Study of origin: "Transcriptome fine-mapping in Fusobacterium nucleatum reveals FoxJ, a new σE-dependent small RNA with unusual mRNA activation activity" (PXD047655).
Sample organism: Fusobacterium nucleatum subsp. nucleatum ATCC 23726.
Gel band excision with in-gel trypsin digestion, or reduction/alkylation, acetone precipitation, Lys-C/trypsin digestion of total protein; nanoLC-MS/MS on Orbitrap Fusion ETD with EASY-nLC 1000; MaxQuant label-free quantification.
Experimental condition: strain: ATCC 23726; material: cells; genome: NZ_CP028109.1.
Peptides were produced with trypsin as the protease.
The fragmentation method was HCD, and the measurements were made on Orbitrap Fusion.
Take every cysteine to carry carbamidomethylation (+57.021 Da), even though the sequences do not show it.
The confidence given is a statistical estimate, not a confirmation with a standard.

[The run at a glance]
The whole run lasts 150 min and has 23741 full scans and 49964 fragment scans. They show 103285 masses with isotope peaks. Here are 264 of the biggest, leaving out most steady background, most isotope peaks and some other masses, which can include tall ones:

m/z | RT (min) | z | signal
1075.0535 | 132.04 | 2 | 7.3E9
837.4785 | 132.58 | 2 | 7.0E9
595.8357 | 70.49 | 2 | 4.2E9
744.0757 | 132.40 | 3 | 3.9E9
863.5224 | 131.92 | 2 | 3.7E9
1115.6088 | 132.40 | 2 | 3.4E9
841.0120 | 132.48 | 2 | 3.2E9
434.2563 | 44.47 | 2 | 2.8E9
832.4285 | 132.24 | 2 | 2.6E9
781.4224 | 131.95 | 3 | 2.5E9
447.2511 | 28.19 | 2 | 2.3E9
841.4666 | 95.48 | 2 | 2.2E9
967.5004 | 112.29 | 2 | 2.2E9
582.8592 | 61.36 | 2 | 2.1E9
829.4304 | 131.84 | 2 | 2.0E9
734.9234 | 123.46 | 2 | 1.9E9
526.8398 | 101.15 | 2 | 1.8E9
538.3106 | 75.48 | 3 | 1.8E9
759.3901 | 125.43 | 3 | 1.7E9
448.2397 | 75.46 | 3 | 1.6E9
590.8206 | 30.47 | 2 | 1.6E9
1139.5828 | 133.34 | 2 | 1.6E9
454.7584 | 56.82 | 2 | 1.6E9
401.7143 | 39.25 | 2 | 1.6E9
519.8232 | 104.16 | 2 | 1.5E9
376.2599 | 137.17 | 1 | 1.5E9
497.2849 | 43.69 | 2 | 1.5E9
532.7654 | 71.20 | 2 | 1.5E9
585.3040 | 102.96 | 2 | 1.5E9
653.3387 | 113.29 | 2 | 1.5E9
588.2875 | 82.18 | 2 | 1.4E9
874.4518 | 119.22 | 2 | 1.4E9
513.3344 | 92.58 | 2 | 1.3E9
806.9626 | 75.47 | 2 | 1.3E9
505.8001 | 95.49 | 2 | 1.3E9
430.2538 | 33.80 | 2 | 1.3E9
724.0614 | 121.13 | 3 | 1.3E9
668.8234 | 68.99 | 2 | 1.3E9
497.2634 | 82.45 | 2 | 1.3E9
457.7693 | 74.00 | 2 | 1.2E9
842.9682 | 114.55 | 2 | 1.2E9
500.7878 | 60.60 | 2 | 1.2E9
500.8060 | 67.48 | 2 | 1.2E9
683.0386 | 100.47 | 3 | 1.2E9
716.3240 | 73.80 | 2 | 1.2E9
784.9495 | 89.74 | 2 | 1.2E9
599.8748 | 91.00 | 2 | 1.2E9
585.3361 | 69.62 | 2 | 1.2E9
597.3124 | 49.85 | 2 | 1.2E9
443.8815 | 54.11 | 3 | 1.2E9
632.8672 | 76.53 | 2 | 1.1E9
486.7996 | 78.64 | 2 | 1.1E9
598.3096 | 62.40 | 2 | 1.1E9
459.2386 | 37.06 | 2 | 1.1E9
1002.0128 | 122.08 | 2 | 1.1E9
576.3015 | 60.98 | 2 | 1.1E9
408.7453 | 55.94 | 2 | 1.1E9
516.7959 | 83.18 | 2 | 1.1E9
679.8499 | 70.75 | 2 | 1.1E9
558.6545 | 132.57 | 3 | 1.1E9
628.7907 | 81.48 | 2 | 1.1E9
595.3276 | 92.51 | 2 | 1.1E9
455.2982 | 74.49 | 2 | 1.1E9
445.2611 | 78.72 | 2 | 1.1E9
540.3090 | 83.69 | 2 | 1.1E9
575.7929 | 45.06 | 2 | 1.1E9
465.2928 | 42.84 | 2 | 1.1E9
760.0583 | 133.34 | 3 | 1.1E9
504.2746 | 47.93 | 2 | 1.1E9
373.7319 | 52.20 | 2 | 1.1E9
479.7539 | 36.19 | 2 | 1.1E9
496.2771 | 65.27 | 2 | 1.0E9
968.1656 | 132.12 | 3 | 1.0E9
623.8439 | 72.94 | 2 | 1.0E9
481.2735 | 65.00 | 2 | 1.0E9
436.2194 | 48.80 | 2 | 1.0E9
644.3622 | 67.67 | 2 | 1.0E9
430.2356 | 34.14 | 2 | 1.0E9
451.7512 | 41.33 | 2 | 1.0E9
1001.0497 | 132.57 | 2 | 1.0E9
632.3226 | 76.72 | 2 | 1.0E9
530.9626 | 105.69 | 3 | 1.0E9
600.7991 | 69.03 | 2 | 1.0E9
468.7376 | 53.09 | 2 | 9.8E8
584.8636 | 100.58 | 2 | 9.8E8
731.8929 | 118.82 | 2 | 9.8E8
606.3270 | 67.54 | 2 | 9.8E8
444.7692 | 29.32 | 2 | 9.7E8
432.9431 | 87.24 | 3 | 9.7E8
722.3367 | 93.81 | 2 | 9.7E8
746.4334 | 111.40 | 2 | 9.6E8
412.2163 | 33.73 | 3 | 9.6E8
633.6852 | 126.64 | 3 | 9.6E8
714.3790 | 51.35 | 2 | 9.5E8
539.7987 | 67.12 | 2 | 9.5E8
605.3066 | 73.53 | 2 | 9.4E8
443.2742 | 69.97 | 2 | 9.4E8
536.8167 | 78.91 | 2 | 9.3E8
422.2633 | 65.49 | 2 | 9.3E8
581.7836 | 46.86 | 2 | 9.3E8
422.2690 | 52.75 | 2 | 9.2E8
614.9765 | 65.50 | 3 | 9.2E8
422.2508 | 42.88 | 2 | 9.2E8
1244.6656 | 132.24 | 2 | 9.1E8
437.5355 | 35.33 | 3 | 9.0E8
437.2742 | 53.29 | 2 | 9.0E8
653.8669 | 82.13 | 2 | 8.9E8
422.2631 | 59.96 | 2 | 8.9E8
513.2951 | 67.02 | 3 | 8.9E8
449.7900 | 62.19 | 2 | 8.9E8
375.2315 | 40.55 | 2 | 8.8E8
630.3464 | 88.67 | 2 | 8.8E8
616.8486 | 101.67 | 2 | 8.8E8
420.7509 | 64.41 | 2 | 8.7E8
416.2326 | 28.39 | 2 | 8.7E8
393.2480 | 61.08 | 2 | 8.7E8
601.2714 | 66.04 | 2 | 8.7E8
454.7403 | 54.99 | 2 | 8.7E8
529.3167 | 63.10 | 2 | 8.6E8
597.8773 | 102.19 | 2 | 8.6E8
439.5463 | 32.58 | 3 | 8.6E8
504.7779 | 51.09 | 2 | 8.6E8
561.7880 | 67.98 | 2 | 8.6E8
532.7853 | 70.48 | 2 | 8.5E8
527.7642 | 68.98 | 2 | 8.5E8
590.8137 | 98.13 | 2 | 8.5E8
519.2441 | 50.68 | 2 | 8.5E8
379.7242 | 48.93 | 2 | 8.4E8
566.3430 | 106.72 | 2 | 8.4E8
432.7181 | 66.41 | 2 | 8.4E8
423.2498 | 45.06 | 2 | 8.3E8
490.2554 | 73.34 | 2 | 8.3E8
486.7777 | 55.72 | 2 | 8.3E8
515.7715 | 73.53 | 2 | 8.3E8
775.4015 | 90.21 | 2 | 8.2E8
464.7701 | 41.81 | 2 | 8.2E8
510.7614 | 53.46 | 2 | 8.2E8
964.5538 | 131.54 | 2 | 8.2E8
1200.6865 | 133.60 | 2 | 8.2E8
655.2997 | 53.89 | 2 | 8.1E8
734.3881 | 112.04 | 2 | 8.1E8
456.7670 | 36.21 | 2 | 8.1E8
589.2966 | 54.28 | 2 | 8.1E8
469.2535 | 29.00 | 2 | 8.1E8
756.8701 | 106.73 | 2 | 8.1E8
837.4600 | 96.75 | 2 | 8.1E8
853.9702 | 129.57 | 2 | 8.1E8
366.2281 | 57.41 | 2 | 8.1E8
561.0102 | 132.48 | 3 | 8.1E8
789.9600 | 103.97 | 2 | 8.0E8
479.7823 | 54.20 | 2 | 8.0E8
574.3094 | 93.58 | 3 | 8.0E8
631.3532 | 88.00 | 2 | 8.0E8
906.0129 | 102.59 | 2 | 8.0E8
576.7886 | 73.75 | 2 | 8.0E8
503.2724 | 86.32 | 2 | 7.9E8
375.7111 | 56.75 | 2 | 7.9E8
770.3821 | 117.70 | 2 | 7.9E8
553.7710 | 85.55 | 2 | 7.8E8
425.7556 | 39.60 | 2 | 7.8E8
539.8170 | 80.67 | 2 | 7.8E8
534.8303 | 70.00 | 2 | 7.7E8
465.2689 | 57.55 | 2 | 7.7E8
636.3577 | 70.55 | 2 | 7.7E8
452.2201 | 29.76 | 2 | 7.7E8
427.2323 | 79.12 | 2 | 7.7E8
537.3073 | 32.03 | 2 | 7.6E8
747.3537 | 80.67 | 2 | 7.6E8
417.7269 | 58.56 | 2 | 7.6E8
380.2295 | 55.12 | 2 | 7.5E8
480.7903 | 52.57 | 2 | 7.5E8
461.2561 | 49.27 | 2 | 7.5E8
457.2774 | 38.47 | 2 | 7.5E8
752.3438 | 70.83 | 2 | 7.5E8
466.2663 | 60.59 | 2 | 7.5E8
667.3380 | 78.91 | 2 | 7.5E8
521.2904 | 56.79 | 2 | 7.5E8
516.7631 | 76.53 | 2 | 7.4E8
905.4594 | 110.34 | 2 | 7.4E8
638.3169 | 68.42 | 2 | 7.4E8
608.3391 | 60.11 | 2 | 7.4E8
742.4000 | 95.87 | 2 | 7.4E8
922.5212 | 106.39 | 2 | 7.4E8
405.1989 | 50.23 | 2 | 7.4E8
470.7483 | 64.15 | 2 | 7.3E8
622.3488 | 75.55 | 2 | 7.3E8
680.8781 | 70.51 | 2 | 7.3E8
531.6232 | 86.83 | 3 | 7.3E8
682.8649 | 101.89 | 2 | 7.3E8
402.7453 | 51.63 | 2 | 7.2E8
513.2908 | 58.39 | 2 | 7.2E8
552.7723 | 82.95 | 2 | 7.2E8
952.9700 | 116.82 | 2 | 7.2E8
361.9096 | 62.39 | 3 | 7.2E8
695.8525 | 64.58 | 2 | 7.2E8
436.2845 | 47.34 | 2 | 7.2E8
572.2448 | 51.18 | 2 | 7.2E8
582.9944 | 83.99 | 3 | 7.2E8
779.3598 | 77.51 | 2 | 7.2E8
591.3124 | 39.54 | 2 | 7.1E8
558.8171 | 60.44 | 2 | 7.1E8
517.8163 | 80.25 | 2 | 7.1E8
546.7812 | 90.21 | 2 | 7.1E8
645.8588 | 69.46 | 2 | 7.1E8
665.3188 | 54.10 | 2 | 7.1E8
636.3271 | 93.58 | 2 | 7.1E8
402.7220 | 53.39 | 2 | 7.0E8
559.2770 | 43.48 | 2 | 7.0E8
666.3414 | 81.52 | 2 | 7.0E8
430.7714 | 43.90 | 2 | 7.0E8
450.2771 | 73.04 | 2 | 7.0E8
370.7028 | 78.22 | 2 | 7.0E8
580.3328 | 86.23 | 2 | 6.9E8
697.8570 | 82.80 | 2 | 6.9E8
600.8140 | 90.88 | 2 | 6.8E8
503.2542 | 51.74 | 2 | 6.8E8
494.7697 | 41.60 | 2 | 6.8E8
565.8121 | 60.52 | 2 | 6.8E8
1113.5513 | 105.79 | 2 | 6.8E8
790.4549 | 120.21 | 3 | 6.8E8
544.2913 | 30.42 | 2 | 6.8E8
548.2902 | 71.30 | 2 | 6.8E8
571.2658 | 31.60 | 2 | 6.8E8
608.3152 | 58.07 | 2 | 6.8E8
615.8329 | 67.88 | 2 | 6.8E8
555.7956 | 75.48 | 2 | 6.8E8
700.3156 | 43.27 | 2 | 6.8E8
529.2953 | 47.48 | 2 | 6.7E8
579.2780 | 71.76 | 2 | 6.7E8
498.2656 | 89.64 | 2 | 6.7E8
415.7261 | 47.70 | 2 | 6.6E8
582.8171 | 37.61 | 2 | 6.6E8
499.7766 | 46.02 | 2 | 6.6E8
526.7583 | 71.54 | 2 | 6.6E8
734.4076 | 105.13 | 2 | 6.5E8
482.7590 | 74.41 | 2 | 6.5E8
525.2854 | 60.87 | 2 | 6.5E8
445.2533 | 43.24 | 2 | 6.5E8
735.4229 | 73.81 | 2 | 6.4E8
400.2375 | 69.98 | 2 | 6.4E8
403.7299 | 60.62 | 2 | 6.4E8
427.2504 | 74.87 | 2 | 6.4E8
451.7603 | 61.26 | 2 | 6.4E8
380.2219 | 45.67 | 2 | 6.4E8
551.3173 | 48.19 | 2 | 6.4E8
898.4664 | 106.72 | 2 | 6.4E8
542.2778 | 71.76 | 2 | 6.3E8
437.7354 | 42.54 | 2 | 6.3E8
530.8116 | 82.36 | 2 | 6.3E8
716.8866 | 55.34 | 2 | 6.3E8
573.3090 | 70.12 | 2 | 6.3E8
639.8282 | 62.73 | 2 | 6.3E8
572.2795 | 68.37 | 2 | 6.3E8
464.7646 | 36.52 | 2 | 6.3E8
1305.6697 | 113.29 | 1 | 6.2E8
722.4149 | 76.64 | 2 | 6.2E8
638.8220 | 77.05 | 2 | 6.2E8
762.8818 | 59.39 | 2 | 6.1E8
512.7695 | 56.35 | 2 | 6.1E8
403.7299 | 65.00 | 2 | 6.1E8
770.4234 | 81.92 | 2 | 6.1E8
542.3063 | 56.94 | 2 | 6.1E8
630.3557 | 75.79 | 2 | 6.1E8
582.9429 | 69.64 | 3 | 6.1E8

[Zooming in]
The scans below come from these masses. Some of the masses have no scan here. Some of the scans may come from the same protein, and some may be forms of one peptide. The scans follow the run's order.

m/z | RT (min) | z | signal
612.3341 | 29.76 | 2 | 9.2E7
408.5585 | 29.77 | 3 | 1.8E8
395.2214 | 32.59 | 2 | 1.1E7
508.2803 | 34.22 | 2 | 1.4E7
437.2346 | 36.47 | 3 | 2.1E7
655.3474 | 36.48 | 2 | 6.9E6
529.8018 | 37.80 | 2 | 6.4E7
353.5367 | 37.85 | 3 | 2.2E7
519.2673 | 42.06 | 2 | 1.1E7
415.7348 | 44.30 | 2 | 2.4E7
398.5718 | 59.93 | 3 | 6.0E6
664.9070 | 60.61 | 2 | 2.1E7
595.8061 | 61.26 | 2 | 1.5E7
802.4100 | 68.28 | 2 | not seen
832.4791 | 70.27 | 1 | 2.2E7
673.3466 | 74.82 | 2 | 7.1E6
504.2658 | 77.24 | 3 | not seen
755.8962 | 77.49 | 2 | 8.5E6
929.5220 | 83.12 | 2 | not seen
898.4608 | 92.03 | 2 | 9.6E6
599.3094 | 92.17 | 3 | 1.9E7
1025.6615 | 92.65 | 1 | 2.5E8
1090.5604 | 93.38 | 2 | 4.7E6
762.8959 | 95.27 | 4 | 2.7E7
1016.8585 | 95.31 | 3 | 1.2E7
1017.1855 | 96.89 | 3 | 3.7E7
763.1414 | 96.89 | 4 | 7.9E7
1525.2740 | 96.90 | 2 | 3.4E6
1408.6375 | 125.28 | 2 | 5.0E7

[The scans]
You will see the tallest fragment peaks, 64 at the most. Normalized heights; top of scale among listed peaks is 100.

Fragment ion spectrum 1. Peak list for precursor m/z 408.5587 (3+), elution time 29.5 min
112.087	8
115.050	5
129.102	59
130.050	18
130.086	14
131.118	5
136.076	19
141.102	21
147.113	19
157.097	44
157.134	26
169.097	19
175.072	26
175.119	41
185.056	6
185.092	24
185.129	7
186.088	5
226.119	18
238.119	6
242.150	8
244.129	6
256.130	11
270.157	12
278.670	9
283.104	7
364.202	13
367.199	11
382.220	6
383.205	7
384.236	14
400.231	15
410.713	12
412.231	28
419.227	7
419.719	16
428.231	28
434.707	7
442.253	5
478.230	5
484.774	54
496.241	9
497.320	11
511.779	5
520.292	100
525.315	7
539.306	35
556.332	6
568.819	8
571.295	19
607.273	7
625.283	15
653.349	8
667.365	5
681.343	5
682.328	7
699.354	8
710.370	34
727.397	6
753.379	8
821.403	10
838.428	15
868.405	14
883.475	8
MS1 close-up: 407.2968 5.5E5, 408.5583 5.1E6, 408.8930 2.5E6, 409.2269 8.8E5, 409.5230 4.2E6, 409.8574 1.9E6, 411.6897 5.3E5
Potential peptides:
- SPALQGNPQRR: secure
Matched peaks:
112.087	immonium R-NH3
141.102	int(PA-CO)
157.097	a2
157.134	int(AL-CO)
169.097	int(PA)
175.119	y1
185.092	b2
185.129	int(AL)
186.088	int(QG)
226.119	int(PQ)
238.119	b3-H2O
242.150	int(LQ)
256.130	b3
270.157	y4-NH3^2+
278.670	y4^2+
364.202	y6^2+
382.220	int(PQR)
419.719	y7-NH3^2+
428.231	y7^2+
442.253	y3-NH3
484.774	y8^2+
511.779	y9-NH3^2+
520.292	y9^2+
539.306	y4-NH3
556.332	y4
568.819	y10^2+
653.349	y5-NH3
710.370	y6-NH3
727.397	y6
838.428	y7-NH3

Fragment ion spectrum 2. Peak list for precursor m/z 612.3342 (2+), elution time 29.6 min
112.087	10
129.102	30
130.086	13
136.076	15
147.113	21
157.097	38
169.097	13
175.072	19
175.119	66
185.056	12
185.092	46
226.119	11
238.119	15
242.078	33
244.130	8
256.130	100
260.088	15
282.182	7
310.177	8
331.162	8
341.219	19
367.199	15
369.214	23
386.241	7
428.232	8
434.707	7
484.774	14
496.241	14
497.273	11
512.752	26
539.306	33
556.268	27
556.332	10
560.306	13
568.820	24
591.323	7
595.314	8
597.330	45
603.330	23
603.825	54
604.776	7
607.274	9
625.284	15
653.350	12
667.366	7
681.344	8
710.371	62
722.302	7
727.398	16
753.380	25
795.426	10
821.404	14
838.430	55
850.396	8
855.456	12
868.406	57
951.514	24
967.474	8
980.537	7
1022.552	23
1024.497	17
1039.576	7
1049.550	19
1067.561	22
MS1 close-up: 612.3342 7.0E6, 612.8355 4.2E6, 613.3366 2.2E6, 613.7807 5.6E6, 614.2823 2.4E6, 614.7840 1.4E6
The same neutral mass as scan 1, at another charge and at about the same time. The peaks in common include scan 1's b2, b3, y1, y4, y6, y7^2+, y8^2+ and y10^2+.
Potential peptides:
- SPALQGNPQRR: secure
Matched peaks:
112.087	immonium R-NH3
157.097	a2
169.097	int(PA)
175.119	y1
185.092	b2
226.119	int(PQ)
238.119	b3-H2O
256.130	b3
282.182	int(PAL)
341.219	a4
369.214	b4
428.232	y7^2+
484.774	y8^2+
497.273	b5
539.306	y4-NH3
556.332	y4
560.306	y10-NH3^2+
568.820	y10^2+
603.330	parent-H2O^2+
603.825	parent-NH3^2+
653.350	y5-NH3
710.371	y6-NH3
727.398	y6
838.430	y7-NH3
855.456	y7
951.514	y8-NH3
1022.552	y9-NH3
1039.576	y9
1049.550	b10

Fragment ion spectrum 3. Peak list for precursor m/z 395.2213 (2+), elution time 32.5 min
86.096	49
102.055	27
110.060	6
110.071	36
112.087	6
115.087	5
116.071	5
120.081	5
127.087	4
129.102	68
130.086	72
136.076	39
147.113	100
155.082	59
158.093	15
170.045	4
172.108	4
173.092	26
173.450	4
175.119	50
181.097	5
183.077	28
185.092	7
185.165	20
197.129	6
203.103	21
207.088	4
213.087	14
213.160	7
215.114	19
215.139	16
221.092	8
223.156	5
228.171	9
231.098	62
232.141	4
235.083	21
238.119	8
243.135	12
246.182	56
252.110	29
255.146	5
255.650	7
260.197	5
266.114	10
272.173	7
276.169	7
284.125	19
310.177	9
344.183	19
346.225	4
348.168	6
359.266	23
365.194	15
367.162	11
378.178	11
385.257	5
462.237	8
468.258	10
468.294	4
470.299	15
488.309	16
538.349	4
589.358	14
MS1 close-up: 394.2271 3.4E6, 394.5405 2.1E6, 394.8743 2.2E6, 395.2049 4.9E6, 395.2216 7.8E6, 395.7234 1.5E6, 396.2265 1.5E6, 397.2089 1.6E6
Potential peptides:
- EATEIVK: probable
- EATELVK: outside chance
Mass alone cannot separate the I and L versions.
Matched peaks, assuming the first:
86.096	immonium L/I
102.055	a1
129.102	y1-H2O
130.086	y1-NH3
147.113	y1
173.092	a2
183.077	b2-H2O
228.171	y2-H2O
246.182	y2
284.125	b3-H2O
344.183	int(TEI)
359.266	y3
470.299	y4-H2O
488.309	y4
589.358	y5

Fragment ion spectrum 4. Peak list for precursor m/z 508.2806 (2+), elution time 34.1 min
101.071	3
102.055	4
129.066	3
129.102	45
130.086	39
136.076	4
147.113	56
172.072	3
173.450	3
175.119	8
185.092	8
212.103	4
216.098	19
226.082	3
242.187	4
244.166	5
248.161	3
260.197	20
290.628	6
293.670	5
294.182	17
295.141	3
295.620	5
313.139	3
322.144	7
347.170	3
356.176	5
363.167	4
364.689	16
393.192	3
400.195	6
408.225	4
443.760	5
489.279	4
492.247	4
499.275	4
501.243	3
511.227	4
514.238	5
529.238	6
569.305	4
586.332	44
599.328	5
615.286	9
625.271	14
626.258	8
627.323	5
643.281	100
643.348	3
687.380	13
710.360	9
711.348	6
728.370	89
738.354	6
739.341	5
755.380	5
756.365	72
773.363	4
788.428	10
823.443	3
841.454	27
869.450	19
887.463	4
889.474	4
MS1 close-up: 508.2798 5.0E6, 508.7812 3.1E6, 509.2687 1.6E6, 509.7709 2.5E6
Potential peptides:
- ENRENILK: secure
Matched peaks:
102.055	a1
129.102	y1-H2O
130.086	y1-NH3
147.113	y1
216.098	a2
226.082	b2-H2O
242.187	y2-H2O
244.166	y4^2+
260.197	y2
313.139	b5-H2O^2+
322.144	b5^2+
400.195	b3
443.760	y7^2+
499.275	parent-H2O^2+
501.243	a4
511.227	b4-H2O
514.238	int(NREN)
529.238	b4
615.286	a5
625.271	b5-H2O
626.258	b5-NH3
643.281	b5
728.370	a6
738.354	b6-H2O
739.341	b6-NH3
756.365	b6
841.454	a7
869.450	b7
Likely interfering peptide: GATTTPNSIR, 2+, precursor 509.27. Ions: b2 129.066, y1 175.119, y4 489.279, y5 586.332, y6 687.380, y7 788.428, y8 889.474

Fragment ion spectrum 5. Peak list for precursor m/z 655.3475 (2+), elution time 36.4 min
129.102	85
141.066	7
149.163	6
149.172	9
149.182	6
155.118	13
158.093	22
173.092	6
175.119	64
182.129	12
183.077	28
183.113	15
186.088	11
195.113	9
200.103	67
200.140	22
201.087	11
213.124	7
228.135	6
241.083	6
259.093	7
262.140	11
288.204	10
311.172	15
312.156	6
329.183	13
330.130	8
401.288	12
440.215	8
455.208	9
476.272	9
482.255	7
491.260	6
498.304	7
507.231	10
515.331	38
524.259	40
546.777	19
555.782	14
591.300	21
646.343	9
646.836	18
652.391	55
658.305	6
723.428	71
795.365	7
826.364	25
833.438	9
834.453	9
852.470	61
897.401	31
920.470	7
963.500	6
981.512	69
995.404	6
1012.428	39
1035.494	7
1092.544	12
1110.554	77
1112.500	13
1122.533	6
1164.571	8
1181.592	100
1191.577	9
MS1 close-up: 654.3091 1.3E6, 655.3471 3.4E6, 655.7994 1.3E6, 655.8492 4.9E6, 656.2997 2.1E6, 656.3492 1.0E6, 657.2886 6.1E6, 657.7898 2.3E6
Potential peptides:
- KAEEEAHNLIR: secure
Matched peaks:
158.093	y1-NH3
173.092	int(AE-CO)
175.119	y1
182.129	b2-H2O
183.077	int(AE-H2O)
183.113	b2-NH3
200.140	b2
201.087	int(AE)
228.135	int(NL)
241.083	int(EE-H2O)
259.093	int(EE)
288.204	y2
311.172	b3-H2O
312.156	b3-NH3
329.183	b3
330.130	int(AEE)
401.288	y3
440.215	b4-H2O
455.208	b8^2+
482.255	y8-H2O^2+
491.260	y8^2+
498.304	y4-NH3
515.331	y4
546.777	y9-H2O^2+
555.782	y9^2+
591.300	y10^2+
646.343	parent-H2O^2+
646.836	parent-NH3^2+
652.391	y5
658.305	b6
723.428	y6
795.365	b7
834.453	y7-H2O
852.470	y7
963.500	y8-H2O
981.512	y8
1092.544	y9-H2O
1110.554	y9
1164.571	y10-NH3
1181.592	y10
Likely interfering peptide: AQVDAGNMPHDR, 2+, precursor 655.80. Ions: b2 200.103, y4 524.259, y7 826.364, y8 897.401, y9 1012.428

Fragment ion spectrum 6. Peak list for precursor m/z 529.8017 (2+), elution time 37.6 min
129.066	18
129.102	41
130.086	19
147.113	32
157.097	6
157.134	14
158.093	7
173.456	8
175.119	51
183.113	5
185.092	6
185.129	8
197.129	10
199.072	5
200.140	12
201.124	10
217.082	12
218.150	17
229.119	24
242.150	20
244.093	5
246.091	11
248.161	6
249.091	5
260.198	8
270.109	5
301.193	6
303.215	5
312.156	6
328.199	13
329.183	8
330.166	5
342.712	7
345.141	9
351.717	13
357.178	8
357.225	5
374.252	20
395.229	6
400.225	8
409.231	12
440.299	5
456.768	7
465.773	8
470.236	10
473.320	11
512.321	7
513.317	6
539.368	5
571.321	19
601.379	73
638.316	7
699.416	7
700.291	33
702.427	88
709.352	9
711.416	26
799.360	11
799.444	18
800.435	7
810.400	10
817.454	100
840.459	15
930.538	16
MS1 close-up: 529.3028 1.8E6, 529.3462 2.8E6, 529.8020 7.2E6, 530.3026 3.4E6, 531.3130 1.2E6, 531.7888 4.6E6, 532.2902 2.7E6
Potential peptides:
- GALDTAGVAKR: secure
Matched peaks:
129.066	b2
129.102	int(GV-CO)
157.097	int(GV)
157.134	int(AL-CO)
158.093	y1-NH3
175.119	y1
185.129	int(AL)
199.072	int(DT-H2O)
200.140	int(AK)
201.124	int(LD-CO)
217.082	int(DT)
229.119	int(LD)
242.150	b3
301.193	y6^2+
303.215	y2
312.156	int(LDT-H2O)
329.183	a4
330.166	int(LDT)
342.712	y7-H2O^2+
345.141	int(DTAG)
351.717	y7^2+
357.178	b4
357.225	y3-NH3
374.252	y3
400.225	y8-H2O^2+
409.231	y8^2+
456.768	y9-H2O^2+
465.773	y9^2+
473.320	y4
513.317	y5-NH3
601.379	y6
702.427	y7
799.444	y8-H2O
817.454	y8
930.538	y9

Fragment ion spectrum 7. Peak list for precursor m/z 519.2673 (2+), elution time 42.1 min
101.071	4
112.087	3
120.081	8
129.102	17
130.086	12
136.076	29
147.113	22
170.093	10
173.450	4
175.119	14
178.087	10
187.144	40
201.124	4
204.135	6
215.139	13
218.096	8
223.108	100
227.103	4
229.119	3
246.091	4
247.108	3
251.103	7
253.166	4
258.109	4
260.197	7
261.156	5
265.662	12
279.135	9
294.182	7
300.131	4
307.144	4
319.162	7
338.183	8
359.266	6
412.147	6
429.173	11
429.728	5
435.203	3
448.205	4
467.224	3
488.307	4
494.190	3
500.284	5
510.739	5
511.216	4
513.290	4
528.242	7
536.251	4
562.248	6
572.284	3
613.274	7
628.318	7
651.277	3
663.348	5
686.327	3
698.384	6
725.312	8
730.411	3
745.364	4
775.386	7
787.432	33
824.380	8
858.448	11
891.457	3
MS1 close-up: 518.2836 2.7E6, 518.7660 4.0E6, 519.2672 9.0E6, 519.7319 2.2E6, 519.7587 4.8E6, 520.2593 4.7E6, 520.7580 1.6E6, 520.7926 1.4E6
Potential peptides:
- SYGNQEVIK: secure
Matched peaks:
101.071	immonium Q
129.102	y1-H2O
130.086	y1-NH3
136.076	immonium Y
147.113	y1
223.108	a2
251.103	b2
260.197	y2
300.131	int(GNQ)
359.266	y3
429.173	int(GNQE)
488.307	y4
730.411	y6
787.432	y7

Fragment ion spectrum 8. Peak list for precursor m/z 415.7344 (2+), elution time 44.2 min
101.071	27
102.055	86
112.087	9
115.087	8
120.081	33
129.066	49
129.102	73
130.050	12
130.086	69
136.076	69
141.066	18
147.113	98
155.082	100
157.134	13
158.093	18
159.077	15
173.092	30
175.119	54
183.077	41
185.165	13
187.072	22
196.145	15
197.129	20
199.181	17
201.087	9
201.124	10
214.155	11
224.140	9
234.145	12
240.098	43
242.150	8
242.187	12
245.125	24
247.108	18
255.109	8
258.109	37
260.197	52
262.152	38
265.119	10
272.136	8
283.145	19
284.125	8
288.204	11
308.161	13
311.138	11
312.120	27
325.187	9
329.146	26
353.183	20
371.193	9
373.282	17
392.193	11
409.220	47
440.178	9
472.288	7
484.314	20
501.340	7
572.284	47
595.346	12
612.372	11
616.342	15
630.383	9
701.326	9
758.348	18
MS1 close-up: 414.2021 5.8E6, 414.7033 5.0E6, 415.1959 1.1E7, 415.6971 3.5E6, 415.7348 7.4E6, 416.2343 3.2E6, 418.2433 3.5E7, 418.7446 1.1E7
Potential peptides:
- EAEQLLK: secure
Matched peaks:
101.071	immonium Q
102.055	a1
129.102	y1-H2O
130.086	y1-NH3
147.113	y1
173.092	a2
183.077	b2-H2O
201.087	b2
242.187	y2-H2O
260.197	y2
311.138	int(AEQ-H2O)
312.120	b3-H2O
329.146	int(AEQ)
353.183	int(EQL-H2O)
371.193	int(EQL)
373.282	y3
440.178	b4-H2O
484.314	y4-NH3
501.340	y4
612.372	y5-H2O
630.383	y5
Likely interfering peptide: AGEYFSR, 2+, precursor 415.20. Ions: b2 129.066, y1 175.119, b3 258.109, y2 262.152, y3 409.220, y4 572.284, y5 701.326, y6 758.348

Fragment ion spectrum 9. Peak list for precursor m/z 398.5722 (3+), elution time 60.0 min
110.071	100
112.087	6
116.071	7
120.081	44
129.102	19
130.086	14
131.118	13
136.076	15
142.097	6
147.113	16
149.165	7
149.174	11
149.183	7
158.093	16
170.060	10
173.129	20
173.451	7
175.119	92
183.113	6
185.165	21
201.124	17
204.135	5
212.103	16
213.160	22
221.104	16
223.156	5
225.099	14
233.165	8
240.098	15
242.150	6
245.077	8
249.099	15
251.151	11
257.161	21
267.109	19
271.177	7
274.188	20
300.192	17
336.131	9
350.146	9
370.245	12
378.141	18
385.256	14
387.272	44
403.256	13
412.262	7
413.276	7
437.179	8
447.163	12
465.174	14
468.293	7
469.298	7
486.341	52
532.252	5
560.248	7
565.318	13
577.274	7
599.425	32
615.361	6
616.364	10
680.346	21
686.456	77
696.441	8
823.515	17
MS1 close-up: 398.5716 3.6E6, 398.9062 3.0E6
Potential peptides:
- LQEHSIVLVR: secure
Matched peaks:
110.071	immonium H
112.087	immonium R-NH3
158.093	y1-NH3
173.129	int(SI-CO)
175.119	y1
183.113	int(SI-H2O)
185.165	int(IV-CO)
201.124	int(SI)
213.160	int(IV)
225.099	int(HS)
242.150	b2
249.099	int(EH-H2O)
257.161	y2-NH3
267.109	int(EH)
274.188	y2
300.192	int(SIV)
370.245	y3-NH3
387.272	y3
403.256	y7-H2O^2+
412.262	y7^2+
413.276	int(SIVL)
486.341	y4
577.274	b5-H2O
599.425	y5
686.456	y6
823.515	y7

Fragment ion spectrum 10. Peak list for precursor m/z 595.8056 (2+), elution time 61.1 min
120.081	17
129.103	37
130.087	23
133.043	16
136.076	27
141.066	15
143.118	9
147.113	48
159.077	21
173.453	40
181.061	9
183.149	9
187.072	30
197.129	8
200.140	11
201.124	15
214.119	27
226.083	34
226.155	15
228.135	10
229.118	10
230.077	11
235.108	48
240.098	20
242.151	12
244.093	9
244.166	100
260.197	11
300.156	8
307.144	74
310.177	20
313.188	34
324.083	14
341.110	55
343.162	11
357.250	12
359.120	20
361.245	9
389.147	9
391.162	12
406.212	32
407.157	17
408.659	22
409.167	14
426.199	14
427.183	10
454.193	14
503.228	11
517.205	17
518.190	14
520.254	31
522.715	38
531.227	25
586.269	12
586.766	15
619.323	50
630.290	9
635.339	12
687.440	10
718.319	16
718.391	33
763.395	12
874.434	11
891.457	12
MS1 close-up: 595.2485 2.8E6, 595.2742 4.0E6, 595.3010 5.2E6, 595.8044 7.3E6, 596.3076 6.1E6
Potential peptides:
- GEIQQYDIPK: secure
Matched peaks:
129.103	y1-H2O
130.087	y1-NH3
136.076	immonium Y
147.113	y1
159.077	a2
187.072	b2
226.155	y2-H2O
244.166	y2
300.156	b3
357.250	y3
407.157	int(QYD)
635.339	y5
763.395	y6
874.434	y7-NH3
891.457	y7
Likely interfering peptide: ENDLVVNVCK, 2+, precursor 595.30. Ions: b2 244.093, y2 307.144, b3 359.120, y3 406.212, y4 520.254, y5 619.323, y6 718.391

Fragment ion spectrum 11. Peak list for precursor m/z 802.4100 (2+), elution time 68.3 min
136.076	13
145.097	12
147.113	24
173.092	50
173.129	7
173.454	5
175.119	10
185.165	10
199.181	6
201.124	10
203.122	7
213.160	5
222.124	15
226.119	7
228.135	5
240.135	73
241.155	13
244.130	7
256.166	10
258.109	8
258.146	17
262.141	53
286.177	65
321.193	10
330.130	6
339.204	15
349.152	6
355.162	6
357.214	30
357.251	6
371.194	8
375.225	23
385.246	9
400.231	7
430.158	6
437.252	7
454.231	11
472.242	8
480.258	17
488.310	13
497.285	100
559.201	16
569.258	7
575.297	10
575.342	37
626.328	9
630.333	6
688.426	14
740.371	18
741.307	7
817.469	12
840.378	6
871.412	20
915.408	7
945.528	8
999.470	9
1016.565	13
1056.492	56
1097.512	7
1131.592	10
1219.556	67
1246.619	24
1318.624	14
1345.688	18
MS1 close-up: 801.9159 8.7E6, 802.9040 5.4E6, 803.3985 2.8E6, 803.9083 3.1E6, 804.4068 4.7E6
Potential peptides:
- EKVDDAQEISLIDK isolated at M+1: probable
Matched peaks:
147.113	y1
240.135	b2-H2O
244.130	y2-H2O
258.146	b2
262.141	y2
330.130	int(VDD)
339.204	b3-H2O
357.214	b3
371.194	int(QEI)
375.225	y3
400.231	y7-H2O^2+
430.158	int(DDAQ)
454.231	b4-H2O
472.242	b4
488.310	y4
569.258	b5-H2O
575.342	y5
688.426	y6
817.469	y7
915.408	b8
945.528	y8
1016.565	y9
1097.512	b10-H2O
1131.592	y10
1246.619	y11
1345.688	y12

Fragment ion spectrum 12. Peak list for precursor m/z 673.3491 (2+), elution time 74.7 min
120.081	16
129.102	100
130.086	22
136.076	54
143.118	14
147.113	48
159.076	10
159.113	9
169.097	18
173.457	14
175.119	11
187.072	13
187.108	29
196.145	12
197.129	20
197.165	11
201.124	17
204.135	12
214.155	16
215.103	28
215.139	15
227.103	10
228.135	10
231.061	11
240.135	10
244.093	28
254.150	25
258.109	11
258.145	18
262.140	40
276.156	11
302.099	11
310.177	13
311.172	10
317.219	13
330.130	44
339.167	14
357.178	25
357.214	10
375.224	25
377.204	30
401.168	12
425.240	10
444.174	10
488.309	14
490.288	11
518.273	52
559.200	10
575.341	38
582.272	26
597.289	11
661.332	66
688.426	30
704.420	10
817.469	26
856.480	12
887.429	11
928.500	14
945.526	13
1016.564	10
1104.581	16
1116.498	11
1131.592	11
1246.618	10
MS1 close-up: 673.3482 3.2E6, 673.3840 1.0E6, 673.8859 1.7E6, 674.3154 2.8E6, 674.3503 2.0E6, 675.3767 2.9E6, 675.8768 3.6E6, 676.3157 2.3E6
Potential peptides:
- VDDAQEISLIDK: secure
Matched peaks:
129.102	y1-H2O
130.086	y1-NH3
147.113	y1
187.108	a2
215.103	b2
262.140	y2
302.099	int(DDA)
330.130	b3
357.214	y3-H2O
375.224	y3
401.168	b4
444.174	int(DAQE)
488.309	y4
575.341	y5
688.426	y6
817.469	y7
928.500	y8-NH3
945.526	y8
1016.564	y9
1131.592	y10
1246.618	y11

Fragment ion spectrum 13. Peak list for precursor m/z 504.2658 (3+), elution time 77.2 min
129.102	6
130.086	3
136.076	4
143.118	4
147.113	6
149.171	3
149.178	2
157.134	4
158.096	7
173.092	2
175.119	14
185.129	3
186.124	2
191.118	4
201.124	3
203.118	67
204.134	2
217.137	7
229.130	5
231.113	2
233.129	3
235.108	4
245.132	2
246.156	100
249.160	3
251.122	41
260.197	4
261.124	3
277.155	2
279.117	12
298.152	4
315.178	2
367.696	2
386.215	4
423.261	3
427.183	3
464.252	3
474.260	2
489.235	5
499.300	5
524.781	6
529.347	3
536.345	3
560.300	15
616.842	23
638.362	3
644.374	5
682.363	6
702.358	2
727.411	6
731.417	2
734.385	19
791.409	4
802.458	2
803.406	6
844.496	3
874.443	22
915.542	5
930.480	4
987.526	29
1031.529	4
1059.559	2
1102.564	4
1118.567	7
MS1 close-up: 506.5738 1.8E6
Potential peptides:
- FMIATGRPYLDAR: secure
Matched peaks:
136.076	immonium Y
157.134	int(IA-CO)
173.092	int(AT)
175.119	y1
185.129	int(IA)
217.137	int(MI-CO)
229.130	y2-NH3
233.129	int(PY-CO)
245.132	int(MI)
246.156	y2
249.160	int(YL-CO)
251.122	a2
261.124	int(PY)
277.155	int(YL)
279.117	b2
315.178	int(TGR)
367.696	y6^2+
386.215	int(ATGR)
489.235	int(PYLD)
524.781	y9^2+
560.300	y10^2+
616.842	y11^2+
682.363	y12^2+
734.385	y6
930.480	y8-NH3
1031.529	y9-NH3
1102.564	y10-NH3

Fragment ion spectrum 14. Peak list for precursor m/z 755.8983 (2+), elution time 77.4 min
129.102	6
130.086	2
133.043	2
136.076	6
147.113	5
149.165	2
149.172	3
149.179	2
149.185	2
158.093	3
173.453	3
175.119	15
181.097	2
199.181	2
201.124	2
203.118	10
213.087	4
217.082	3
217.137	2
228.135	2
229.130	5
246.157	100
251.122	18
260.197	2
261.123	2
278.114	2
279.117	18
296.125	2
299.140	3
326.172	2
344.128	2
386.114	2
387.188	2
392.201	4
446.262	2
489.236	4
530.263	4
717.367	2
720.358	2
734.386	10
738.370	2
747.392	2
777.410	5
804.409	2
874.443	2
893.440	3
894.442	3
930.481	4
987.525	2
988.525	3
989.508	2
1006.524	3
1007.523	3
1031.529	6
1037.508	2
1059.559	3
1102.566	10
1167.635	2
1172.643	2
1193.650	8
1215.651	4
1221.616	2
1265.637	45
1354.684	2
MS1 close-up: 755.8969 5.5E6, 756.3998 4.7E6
Same neutral mass as scan 13, in a different charge state and at about the same time. Shared peaks include that scan's b2, y1, y2 and y6.
Potential peptides:
- FMIATGRPYLDAR: secure
Matched peaks:
136.076	immonium Y
158.093	y1-NH3
175.119	y1
229.130	y2-NH3
246.157	y2
251.122	a2
261.123	int(PY)
279.117	b2
392.201	b3
489.236	int(PYLD)
734.386	y6
777.410	b7
930.481	y8-NH3
1031.529	y9-NH3
1102.566	y10-NH3
1215.651	y11-NH3
1265.637	b11

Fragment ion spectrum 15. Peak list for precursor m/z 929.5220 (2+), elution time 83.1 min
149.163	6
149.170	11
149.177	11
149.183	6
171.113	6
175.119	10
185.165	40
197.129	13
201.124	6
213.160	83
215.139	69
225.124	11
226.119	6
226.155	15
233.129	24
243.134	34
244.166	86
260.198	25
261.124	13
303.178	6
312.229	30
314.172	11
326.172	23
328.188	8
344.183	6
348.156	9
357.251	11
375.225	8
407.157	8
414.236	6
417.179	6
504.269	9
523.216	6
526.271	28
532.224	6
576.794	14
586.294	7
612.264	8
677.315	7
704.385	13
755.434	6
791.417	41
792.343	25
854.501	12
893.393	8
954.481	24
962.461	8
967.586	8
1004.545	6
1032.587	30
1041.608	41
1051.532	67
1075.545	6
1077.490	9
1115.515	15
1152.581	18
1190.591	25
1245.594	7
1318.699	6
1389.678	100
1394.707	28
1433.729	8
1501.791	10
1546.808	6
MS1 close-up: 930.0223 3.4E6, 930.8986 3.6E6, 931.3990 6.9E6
Against scan 10, the neutral mass is about 667.43 Da heavier. The peaks in common include that scan's y2 and y3. Moved by the same mass: that scan's b2 to 854.501 (b8 here), b3 to 967.586 (b9 here).
Potential peptides:
- VLVLDKGEIQQYDIPK: secure
Matched peaks:
185.165	a2
213.160	b2
226.155	y2-H2O
244.166	y2
312.229	b3
326.172	int(DIP)
328.188	int(VLD)
357.251	y3
407.157	int(QYD)
414.236	int(LDKG)
854.501	b8
967.586	b9
1004.545	y8
1318.699	y11
1433.729	y12
1501.791	b13
1546.808	y13

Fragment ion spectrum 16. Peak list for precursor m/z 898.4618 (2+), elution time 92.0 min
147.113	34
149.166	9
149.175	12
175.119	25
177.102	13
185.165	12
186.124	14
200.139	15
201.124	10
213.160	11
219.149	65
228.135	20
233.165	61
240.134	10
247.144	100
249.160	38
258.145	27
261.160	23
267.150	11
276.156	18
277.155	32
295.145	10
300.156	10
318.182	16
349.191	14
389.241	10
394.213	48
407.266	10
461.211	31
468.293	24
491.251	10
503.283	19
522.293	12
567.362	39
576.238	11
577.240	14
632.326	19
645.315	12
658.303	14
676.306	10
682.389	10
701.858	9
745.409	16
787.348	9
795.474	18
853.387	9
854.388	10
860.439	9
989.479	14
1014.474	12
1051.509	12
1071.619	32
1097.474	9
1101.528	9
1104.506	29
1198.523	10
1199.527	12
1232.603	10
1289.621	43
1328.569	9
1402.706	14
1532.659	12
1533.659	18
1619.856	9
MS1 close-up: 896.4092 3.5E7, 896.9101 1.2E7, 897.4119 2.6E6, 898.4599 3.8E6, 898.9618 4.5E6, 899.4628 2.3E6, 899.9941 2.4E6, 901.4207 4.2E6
Potential peptides:
- VFFLGKDEDIENLEK: secure
Matched peaks:
147.113	y1
186.124	int(GK)
200.139	int(NL-CO)
219.149	a2
228.135	int(NL)
233.165	int(FL-CO)
247.144	b2
258.145	y2-H2O
261.160	int(FL)
267.150	int(FF-CO)
276.156	y2
295.145	int(FF)
318.182	int(FLG)
389.241	y3
394.213	b3
503.283	y4
632.326	y5
645.315	y11^2+
701.858	y12^2+
745.409	y6
860.439	y7
989.479	y8
1051.509	b9
1104.506	y9
1232.603	y10
1289.621	y11
1402.706	y12

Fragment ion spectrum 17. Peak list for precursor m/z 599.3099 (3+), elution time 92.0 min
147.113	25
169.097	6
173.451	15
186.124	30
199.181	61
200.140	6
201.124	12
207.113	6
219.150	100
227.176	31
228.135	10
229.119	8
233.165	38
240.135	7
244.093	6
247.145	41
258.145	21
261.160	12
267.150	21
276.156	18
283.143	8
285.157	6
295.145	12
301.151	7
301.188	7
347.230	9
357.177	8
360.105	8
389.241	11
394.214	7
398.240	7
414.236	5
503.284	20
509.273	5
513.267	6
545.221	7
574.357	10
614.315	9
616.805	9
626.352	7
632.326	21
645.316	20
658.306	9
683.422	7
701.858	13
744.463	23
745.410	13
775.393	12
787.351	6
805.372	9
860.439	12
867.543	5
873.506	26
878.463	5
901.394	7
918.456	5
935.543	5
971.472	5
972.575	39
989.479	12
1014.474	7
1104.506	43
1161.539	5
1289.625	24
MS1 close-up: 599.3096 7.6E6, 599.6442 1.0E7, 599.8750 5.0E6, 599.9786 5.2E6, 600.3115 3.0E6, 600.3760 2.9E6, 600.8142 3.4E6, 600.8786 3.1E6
Same neutral mass as scan 16, in a different charge state and at about the same time. Shared peaks include scan 16's y5, y6, y7, y8, y9, y11, y11^2+ and y12^2+.
Potential peptides:
- VFFLGKDEDIENLEK: secure
Matched peaks:
147.113	y1
186.124	int(GK)
200.140	int(NL-CO)
201.124	int(DI-CO)
219.150	a2
228.135	int(NL)
229.119	int(DI)
233.165	int(FL-CO)
244.093	int(EN)
247.145	b2
258.145	y2-H2O
261.160	int(FL)
267.150	int(FF-CO)
276.156	y2
295.145	int(FF)
301.151	int(GKD)
357.177	int(IEN)
360.105	int(DED)
389.241	y3
394.214	b3
414.236	int(LGKD)
503.284	y4
614.315	y5-H2O
616.805	y10^2+
632.326	y5
645.316	y11^2+
701.858	y12^2+
745.410	y6
775.393	y13^2+
860.439	y7
971.472	y8-H2O
989.479	y8
1104.506	y9
1289.625	y11
Likely interfering peptide: IIVEGINIVTK, 2+, precursor 599.88. Ions: b2 227.176, y3 347.230, y5 574.357, y7 744.463, y8 873.506, y9 972.575

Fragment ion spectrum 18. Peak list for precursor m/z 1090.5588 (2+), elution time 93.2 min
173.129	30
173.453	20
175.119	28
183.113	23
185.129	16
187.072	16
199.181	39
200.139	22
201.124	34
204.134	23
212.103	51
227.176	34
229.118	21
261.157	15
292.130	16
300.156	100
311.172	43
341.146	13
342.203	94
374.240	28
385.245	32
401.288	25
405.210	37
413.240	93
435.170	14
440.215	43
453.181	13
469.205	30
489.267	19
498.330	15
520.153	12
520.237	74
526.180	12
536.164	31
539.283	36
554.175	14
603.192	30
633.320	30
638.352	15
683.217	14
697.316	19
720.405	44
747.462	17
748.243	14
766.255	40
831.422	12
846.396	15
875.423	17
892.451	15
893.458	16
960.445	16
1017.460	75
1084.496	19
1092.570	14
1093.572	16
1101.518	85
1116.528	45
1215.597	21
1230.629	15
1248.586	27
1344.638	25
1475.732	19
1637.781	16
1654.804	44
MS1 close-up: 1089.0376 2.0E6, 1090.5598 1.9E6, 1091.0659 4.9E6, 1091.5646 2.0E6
Potential peptides:
- LIDALPNVEVVGNNNEDGIGK: probable
Matched peaks:
199.181	a2
204.134	y2
227.176	b2
300.156	int(IDA)
311.172	int(PNV)
342.203	b3
374.240	y4
385.245	a4
413.240	b4
440.215	int(PNVE)
489.267	y5
539.283	int(PNVEV)
638.352	int(PNVEVV)
846.396	y8
960.445	y9
1017.460	y10
1116.528	y11
1215.597	y12
1344.638	y13
1637.781	y16-NH3
1654.804	y16

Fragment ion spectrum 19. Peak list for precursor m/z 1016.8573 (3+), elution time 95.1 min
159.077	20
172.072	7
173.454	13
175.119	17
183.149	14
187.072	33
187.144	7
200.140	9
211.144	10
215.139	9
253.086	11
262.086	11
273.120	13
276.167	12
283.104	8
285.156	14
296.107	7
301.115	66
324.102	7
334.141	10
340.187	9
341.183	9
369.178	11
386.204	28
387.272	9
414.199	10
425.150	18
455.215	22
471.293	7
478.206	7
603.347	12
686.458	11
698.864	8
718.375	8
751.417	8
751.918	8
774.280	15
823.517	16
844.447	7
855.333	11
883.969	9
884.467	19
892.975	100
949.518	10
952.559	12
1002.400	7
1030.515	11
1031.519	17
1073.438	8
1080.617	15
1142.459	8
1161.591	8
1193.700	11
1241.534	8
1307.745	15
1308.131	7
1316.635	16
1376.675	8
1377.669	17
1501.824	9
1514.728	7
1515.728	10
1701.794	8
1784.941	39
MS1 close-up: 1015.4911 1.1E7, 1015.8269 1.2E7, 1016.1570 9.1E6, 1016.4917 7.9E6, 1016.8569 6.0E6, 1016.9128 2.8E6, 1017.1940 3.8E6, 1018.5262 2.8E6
Relative to scan 9, this peptide measures about 1854.86 Da heavier. Recurring here: scan 9's y1, y3, y6 and y7.
Potential peptides:
- LTNGIEVTCYIPGEGHNLQEHSIVLVR: secure
Matched peaks:
159.077	int(GE-CO)
172.072	int(NG)
175.119	y1
183.149	int(IP-CO)
187.072	int(GE)
187.144	a2
211.144	int(IP)
215.139	b2
262.086	int(TC)
273.120	int(TNG)
285.156	int(NGI)
296.107	int(CY-CO)
324.102	int(CY)
369.178	b4-NH3
386.204	b4
387.272	y3
414.199	int(NGIE)
425.150	int(TCY)
478.206	int(PGEGH)
686.458	y6
751.417	y13^2+
751.918	y13^2+ M+1
823.517	y7
844.447	y15^2+
883.969	y16-H2O^2+
884.467	y16-NH3^2+
892.975	y16^2+
949.518	y17^2+
952.559	y8
1080.617	y9
1161.591	y20^2+
1193.700	y10
1307.745	y11
1501.824	y13
1784.941	y16

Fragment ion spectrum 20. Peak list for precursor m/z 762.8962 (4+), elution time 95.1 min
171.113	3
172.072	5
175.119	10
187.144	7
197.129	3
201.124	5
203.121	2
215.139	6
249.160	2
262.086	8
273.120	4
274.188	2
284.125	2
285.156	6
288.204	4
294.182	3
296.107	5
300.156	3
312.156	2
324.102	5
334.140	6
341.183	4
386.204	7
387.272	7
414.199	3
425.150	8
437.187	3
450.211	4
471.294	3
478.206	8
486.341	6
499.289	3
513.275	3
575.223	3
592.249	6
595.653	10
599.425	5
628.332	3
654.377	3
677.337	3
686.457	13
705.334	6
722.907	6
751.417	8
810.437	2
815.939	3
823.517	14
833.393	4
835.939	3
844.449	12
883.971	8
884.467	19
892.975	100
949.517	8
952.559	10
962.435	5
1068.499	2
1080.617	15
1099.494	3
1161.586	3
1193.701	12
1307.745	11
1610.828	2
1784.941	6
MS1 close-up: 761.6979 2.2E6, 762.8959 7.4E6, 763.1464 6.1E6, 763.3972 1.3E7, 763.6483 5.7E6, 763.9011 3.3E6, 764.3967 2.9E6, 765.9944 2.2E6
Same neutral mass as scan 19, in a different charge state and at about the same time. Recurring here: that scan's y10, y11, y13^2+, y15^2+, y16, y16^2+, y17^2+ and y20^2+.
Potential peptides:
- LTNGIEVTCYIPGEGHNLQEHSIVLVR: secure
Matched peaks:
171.113	int(GI)
172.072	int(NG)
175.119	y1
187.144	a2
197.129	b2-H2O
201.124	int(VT)
215.139	b2
262.086	int(TC)
273.120	int(TNG)
274.188	y2
284.125	int(PGE)
285.156	int(NGI)
296.107	int(CY-CO)
300.156	int(GIE)
312.156	b3-NH3
324.102	int(CY)
386.204	b4
387.272	y3
414.199	int(NGIE)
425.150	int(TCY)
437.187	int(CYI)
471.294	a5
478.206	int(PGEGH)
486.341	y4
499.289	b5
592.249	int(PGEGHN)
595.653	y16^3+
599.425	y5
628.332	b6
654.377	y11^2+
686.457	y6
722.907	y12^2+
751.417	y13^2+
810.437	b8-H2O
815.939	y14^2+
823.517	y7
835.939	y15-NH3^2+
844.449	y15^2+
883.971	y16-H2O^2+
884.467	y16-NH3^2+
892.975	y16^2+
949.517	y17^2+
952.559	y8
1080.617	y9
1161.586	y20^2+
1193.701	y10
1307.745	y11
1784.941	y16

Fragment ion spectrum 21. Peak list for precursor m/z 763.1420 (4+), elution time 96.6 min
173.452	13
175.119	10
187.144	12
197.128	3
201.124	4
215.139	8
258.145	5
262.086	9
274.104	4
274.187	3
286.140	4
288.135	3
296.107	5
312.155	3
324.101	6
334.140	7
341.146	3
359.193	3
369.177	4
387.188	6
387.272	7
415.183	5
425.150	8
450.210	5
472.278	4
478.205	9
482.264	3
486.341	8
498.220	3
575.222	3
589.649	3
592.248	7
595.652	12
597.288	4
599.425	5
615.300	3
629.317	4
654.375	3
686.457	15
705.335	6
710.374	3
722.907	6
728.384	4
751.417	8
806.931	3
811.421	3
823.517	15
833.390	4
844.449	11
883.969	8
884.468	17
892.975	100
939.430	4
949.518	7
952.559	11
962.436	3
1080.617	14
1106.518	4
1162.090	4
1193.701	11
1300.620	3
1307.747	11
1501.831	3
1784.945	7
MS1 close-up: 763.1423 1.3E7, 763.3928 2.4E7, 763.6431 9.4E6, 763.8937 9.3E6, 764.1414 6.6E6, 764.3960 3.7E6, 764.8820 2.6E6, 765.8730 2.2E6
Against scan 20, this peptide measures about 0.98 Da heavier. Recurring here: that scan's y11^2+, y12^2+, y13^2+, y15^2+, y16, y16^2+, y16^3+ and y17^2+. Moved by the same mass: that scan's b4 to 387.188, b6 to 629.317.
Potential peptides:
- LTN(+0.98)GIEVTCYIPGEGHNLQEHSIVLVR: secure
Matched peaks:
175.119	y1
187.144	a2
197.128	b2-H2O
201.124	int(VT)
215.139	b2
262.086	int(TC)
274.104	int(TN(+0.98)G)
274.187	y2
286.140	int(N(+0.98)GI)
296.107	int(CY-CO)
312.155	b3-H2O
324.101	int(CY)
341.146	int(PGEG)
359.193	a4
369.177	b4-H2O
387.188	b4
387.272	y3
415.183	int(N(+0.98)GIE)
425.150	int(TCY)
478.205	int(PGEGH)
486.341	y4
592.248	int(PGEGHN)
595.652	y16^3+
599.425	y5
629.317	b6
654.375	y11^2+
686.457	y6
710.374	b7-H2O
722.907	y12^2+
728.384	b7
751.417	y13^2+
806.931	y14-H2O^2+
811.421	b8-H2O
823.517	y7
844.449	y15^2+
883.969	y16-H2O^2+
884.468	y16-NH3^2+
892.975	y16^2+
949.518	y17^2+
952.559	y8
1080.617	y9
1193.701	y10
1307.747	y11
1501.831	y13
1784.945	y16

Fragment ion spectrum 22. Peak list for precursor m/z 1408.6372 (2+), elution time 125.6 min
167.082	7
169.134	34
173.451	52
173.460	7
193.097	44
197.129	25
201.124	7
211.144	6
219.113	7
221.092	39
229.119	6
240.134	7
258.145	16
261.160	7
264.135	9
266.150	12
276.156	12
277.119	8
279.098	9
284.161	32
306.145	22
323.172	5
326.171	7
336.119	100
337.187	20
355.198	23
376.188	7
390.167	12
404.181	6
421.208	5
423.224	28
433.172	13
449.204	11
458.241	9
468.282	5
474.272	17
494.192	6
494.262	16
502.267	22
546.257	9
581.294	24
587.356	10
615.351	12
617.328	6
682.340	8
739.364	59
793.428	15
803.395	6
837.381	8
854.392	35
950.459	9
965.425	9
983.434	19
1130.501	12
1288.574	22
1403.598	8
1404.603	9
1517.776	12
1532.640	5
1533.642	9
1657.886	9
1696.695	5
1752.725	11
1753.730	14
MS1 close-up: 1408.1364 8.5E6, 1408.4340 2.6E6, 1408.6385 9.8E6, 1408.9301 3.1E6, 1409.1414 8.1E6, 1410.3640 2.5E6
Potential peptides: no peptide assigned

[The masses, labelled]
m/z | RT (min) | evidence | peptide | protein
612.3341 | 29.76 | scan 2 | SPALQGNPQRR | rpsL
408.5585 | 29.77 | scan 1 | SPALQGNPQRR | rpsL
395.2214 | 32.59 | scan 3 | EATEIVK | atpF
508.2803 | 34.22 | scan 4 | ENRENILK | atpF
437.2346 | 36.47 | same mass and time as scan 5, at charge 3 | KAEEEAHNLIR | atpF
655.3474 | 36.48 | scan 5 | KAEEEAHNLIR | atpF
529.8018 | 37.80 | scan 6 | GALDTAGVAKR | rpsL
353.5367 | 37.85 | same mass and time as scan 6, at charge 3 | GALDTAGVAKR | rpsL
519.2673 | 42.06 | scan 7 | SYGNQEVIK | ABC transporter, ATP-binding protein (D5RDH9)
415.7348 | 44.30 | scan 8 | EAEQLLK | atpF
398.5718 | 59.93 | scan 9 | LQEHSIVLVR | rpsL
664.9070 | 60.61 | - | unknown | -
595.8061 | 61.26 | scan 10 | GEIQQYDIPK | ABC transporter, ATP-binding protein (D5RDH9)
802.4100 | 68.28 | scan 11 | EKVDDAQEISLIDK isolated at M+1 | atpF
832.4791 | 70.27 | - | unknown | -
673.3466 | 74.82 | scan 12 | VDDAQEISLIDK | atpF
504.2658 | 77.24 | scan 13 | FMIATGRPYLDAR | Cof-like hydrolase (D5RBV8)
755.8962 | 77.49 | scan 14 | FMIATGRPYLDAR | Cof-like hydrolase (D5RBV8)
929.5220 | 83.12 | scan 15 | VLVLDKGEIQQYDIPK | ABC transporter, ATP-binding protein (D5RDH9)
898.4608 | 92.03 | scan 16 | VFFLGKDEDIENLEK | Cof-like hydrolase (D5RBV8)
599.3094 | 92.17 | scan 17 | VFFLGKDEDIENLEK | Cof-like hydrolase (D5RBV8)
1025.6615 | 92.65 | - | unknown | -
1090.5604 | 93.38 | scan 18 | LIDALPNVEVVGNNNEDGIGK | Cof-like hydrolase (D5RBV8)
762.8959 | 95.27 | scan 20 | LTNGIEVTCYIPGEGHNLQEHSIVLVR | rpsL
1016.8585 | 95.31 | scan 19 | LTNGIEVTCYIPGEGHNLQEHSIVLVR | rpsL
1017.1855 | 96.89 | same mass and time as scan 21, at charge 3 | LTN(+0.98)GIEVTCYIPGEGHNLQEHSIVLVR | rpsL
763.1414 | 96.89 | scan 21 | LTN(+0.98)GIEVTCYIPGEGHNLQEHSIVLVR | rpsL
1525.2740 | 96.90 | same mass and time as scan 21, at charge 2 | LTN(+0.98)GIEVTCYIPGEGHNLQEHSIVLVR | rpsL
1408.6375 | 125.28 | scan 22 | unknown | -

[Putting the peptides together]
- Scans 1, 2, 6, 9, 19, 20 and 21: 4 peptides of Small ribosomal subunit protein uS12 (rpsL, Q8RIL9). These scans cover residues 21-31, 57-83 and 100-110 of its 122 residues.
- Scans 3, 4, 5, 8, 11 and 12: 6 peptides of ATP synthase subunit b (atpF, Q8RGD8). These scans cover residues 56-62, 74-80, 85-95, 99-106 and 141-154 of its 163 residues.
- Scans 7, 10 and 15: 3 peptides of ABC transporter, ATP-binding protein (HMPREF0397_1264, D5RDH9). These scans cover residues 10-18 and 205-220 of its 240 residues.
- Scans 13, 14, 16, 17 and 18: 3 peptides of Cof-like hydrolase (HMPREF0397_0693, D5RBV8). These scans cover residues 39-51, 147-161 and 237-257 of its 267 residues.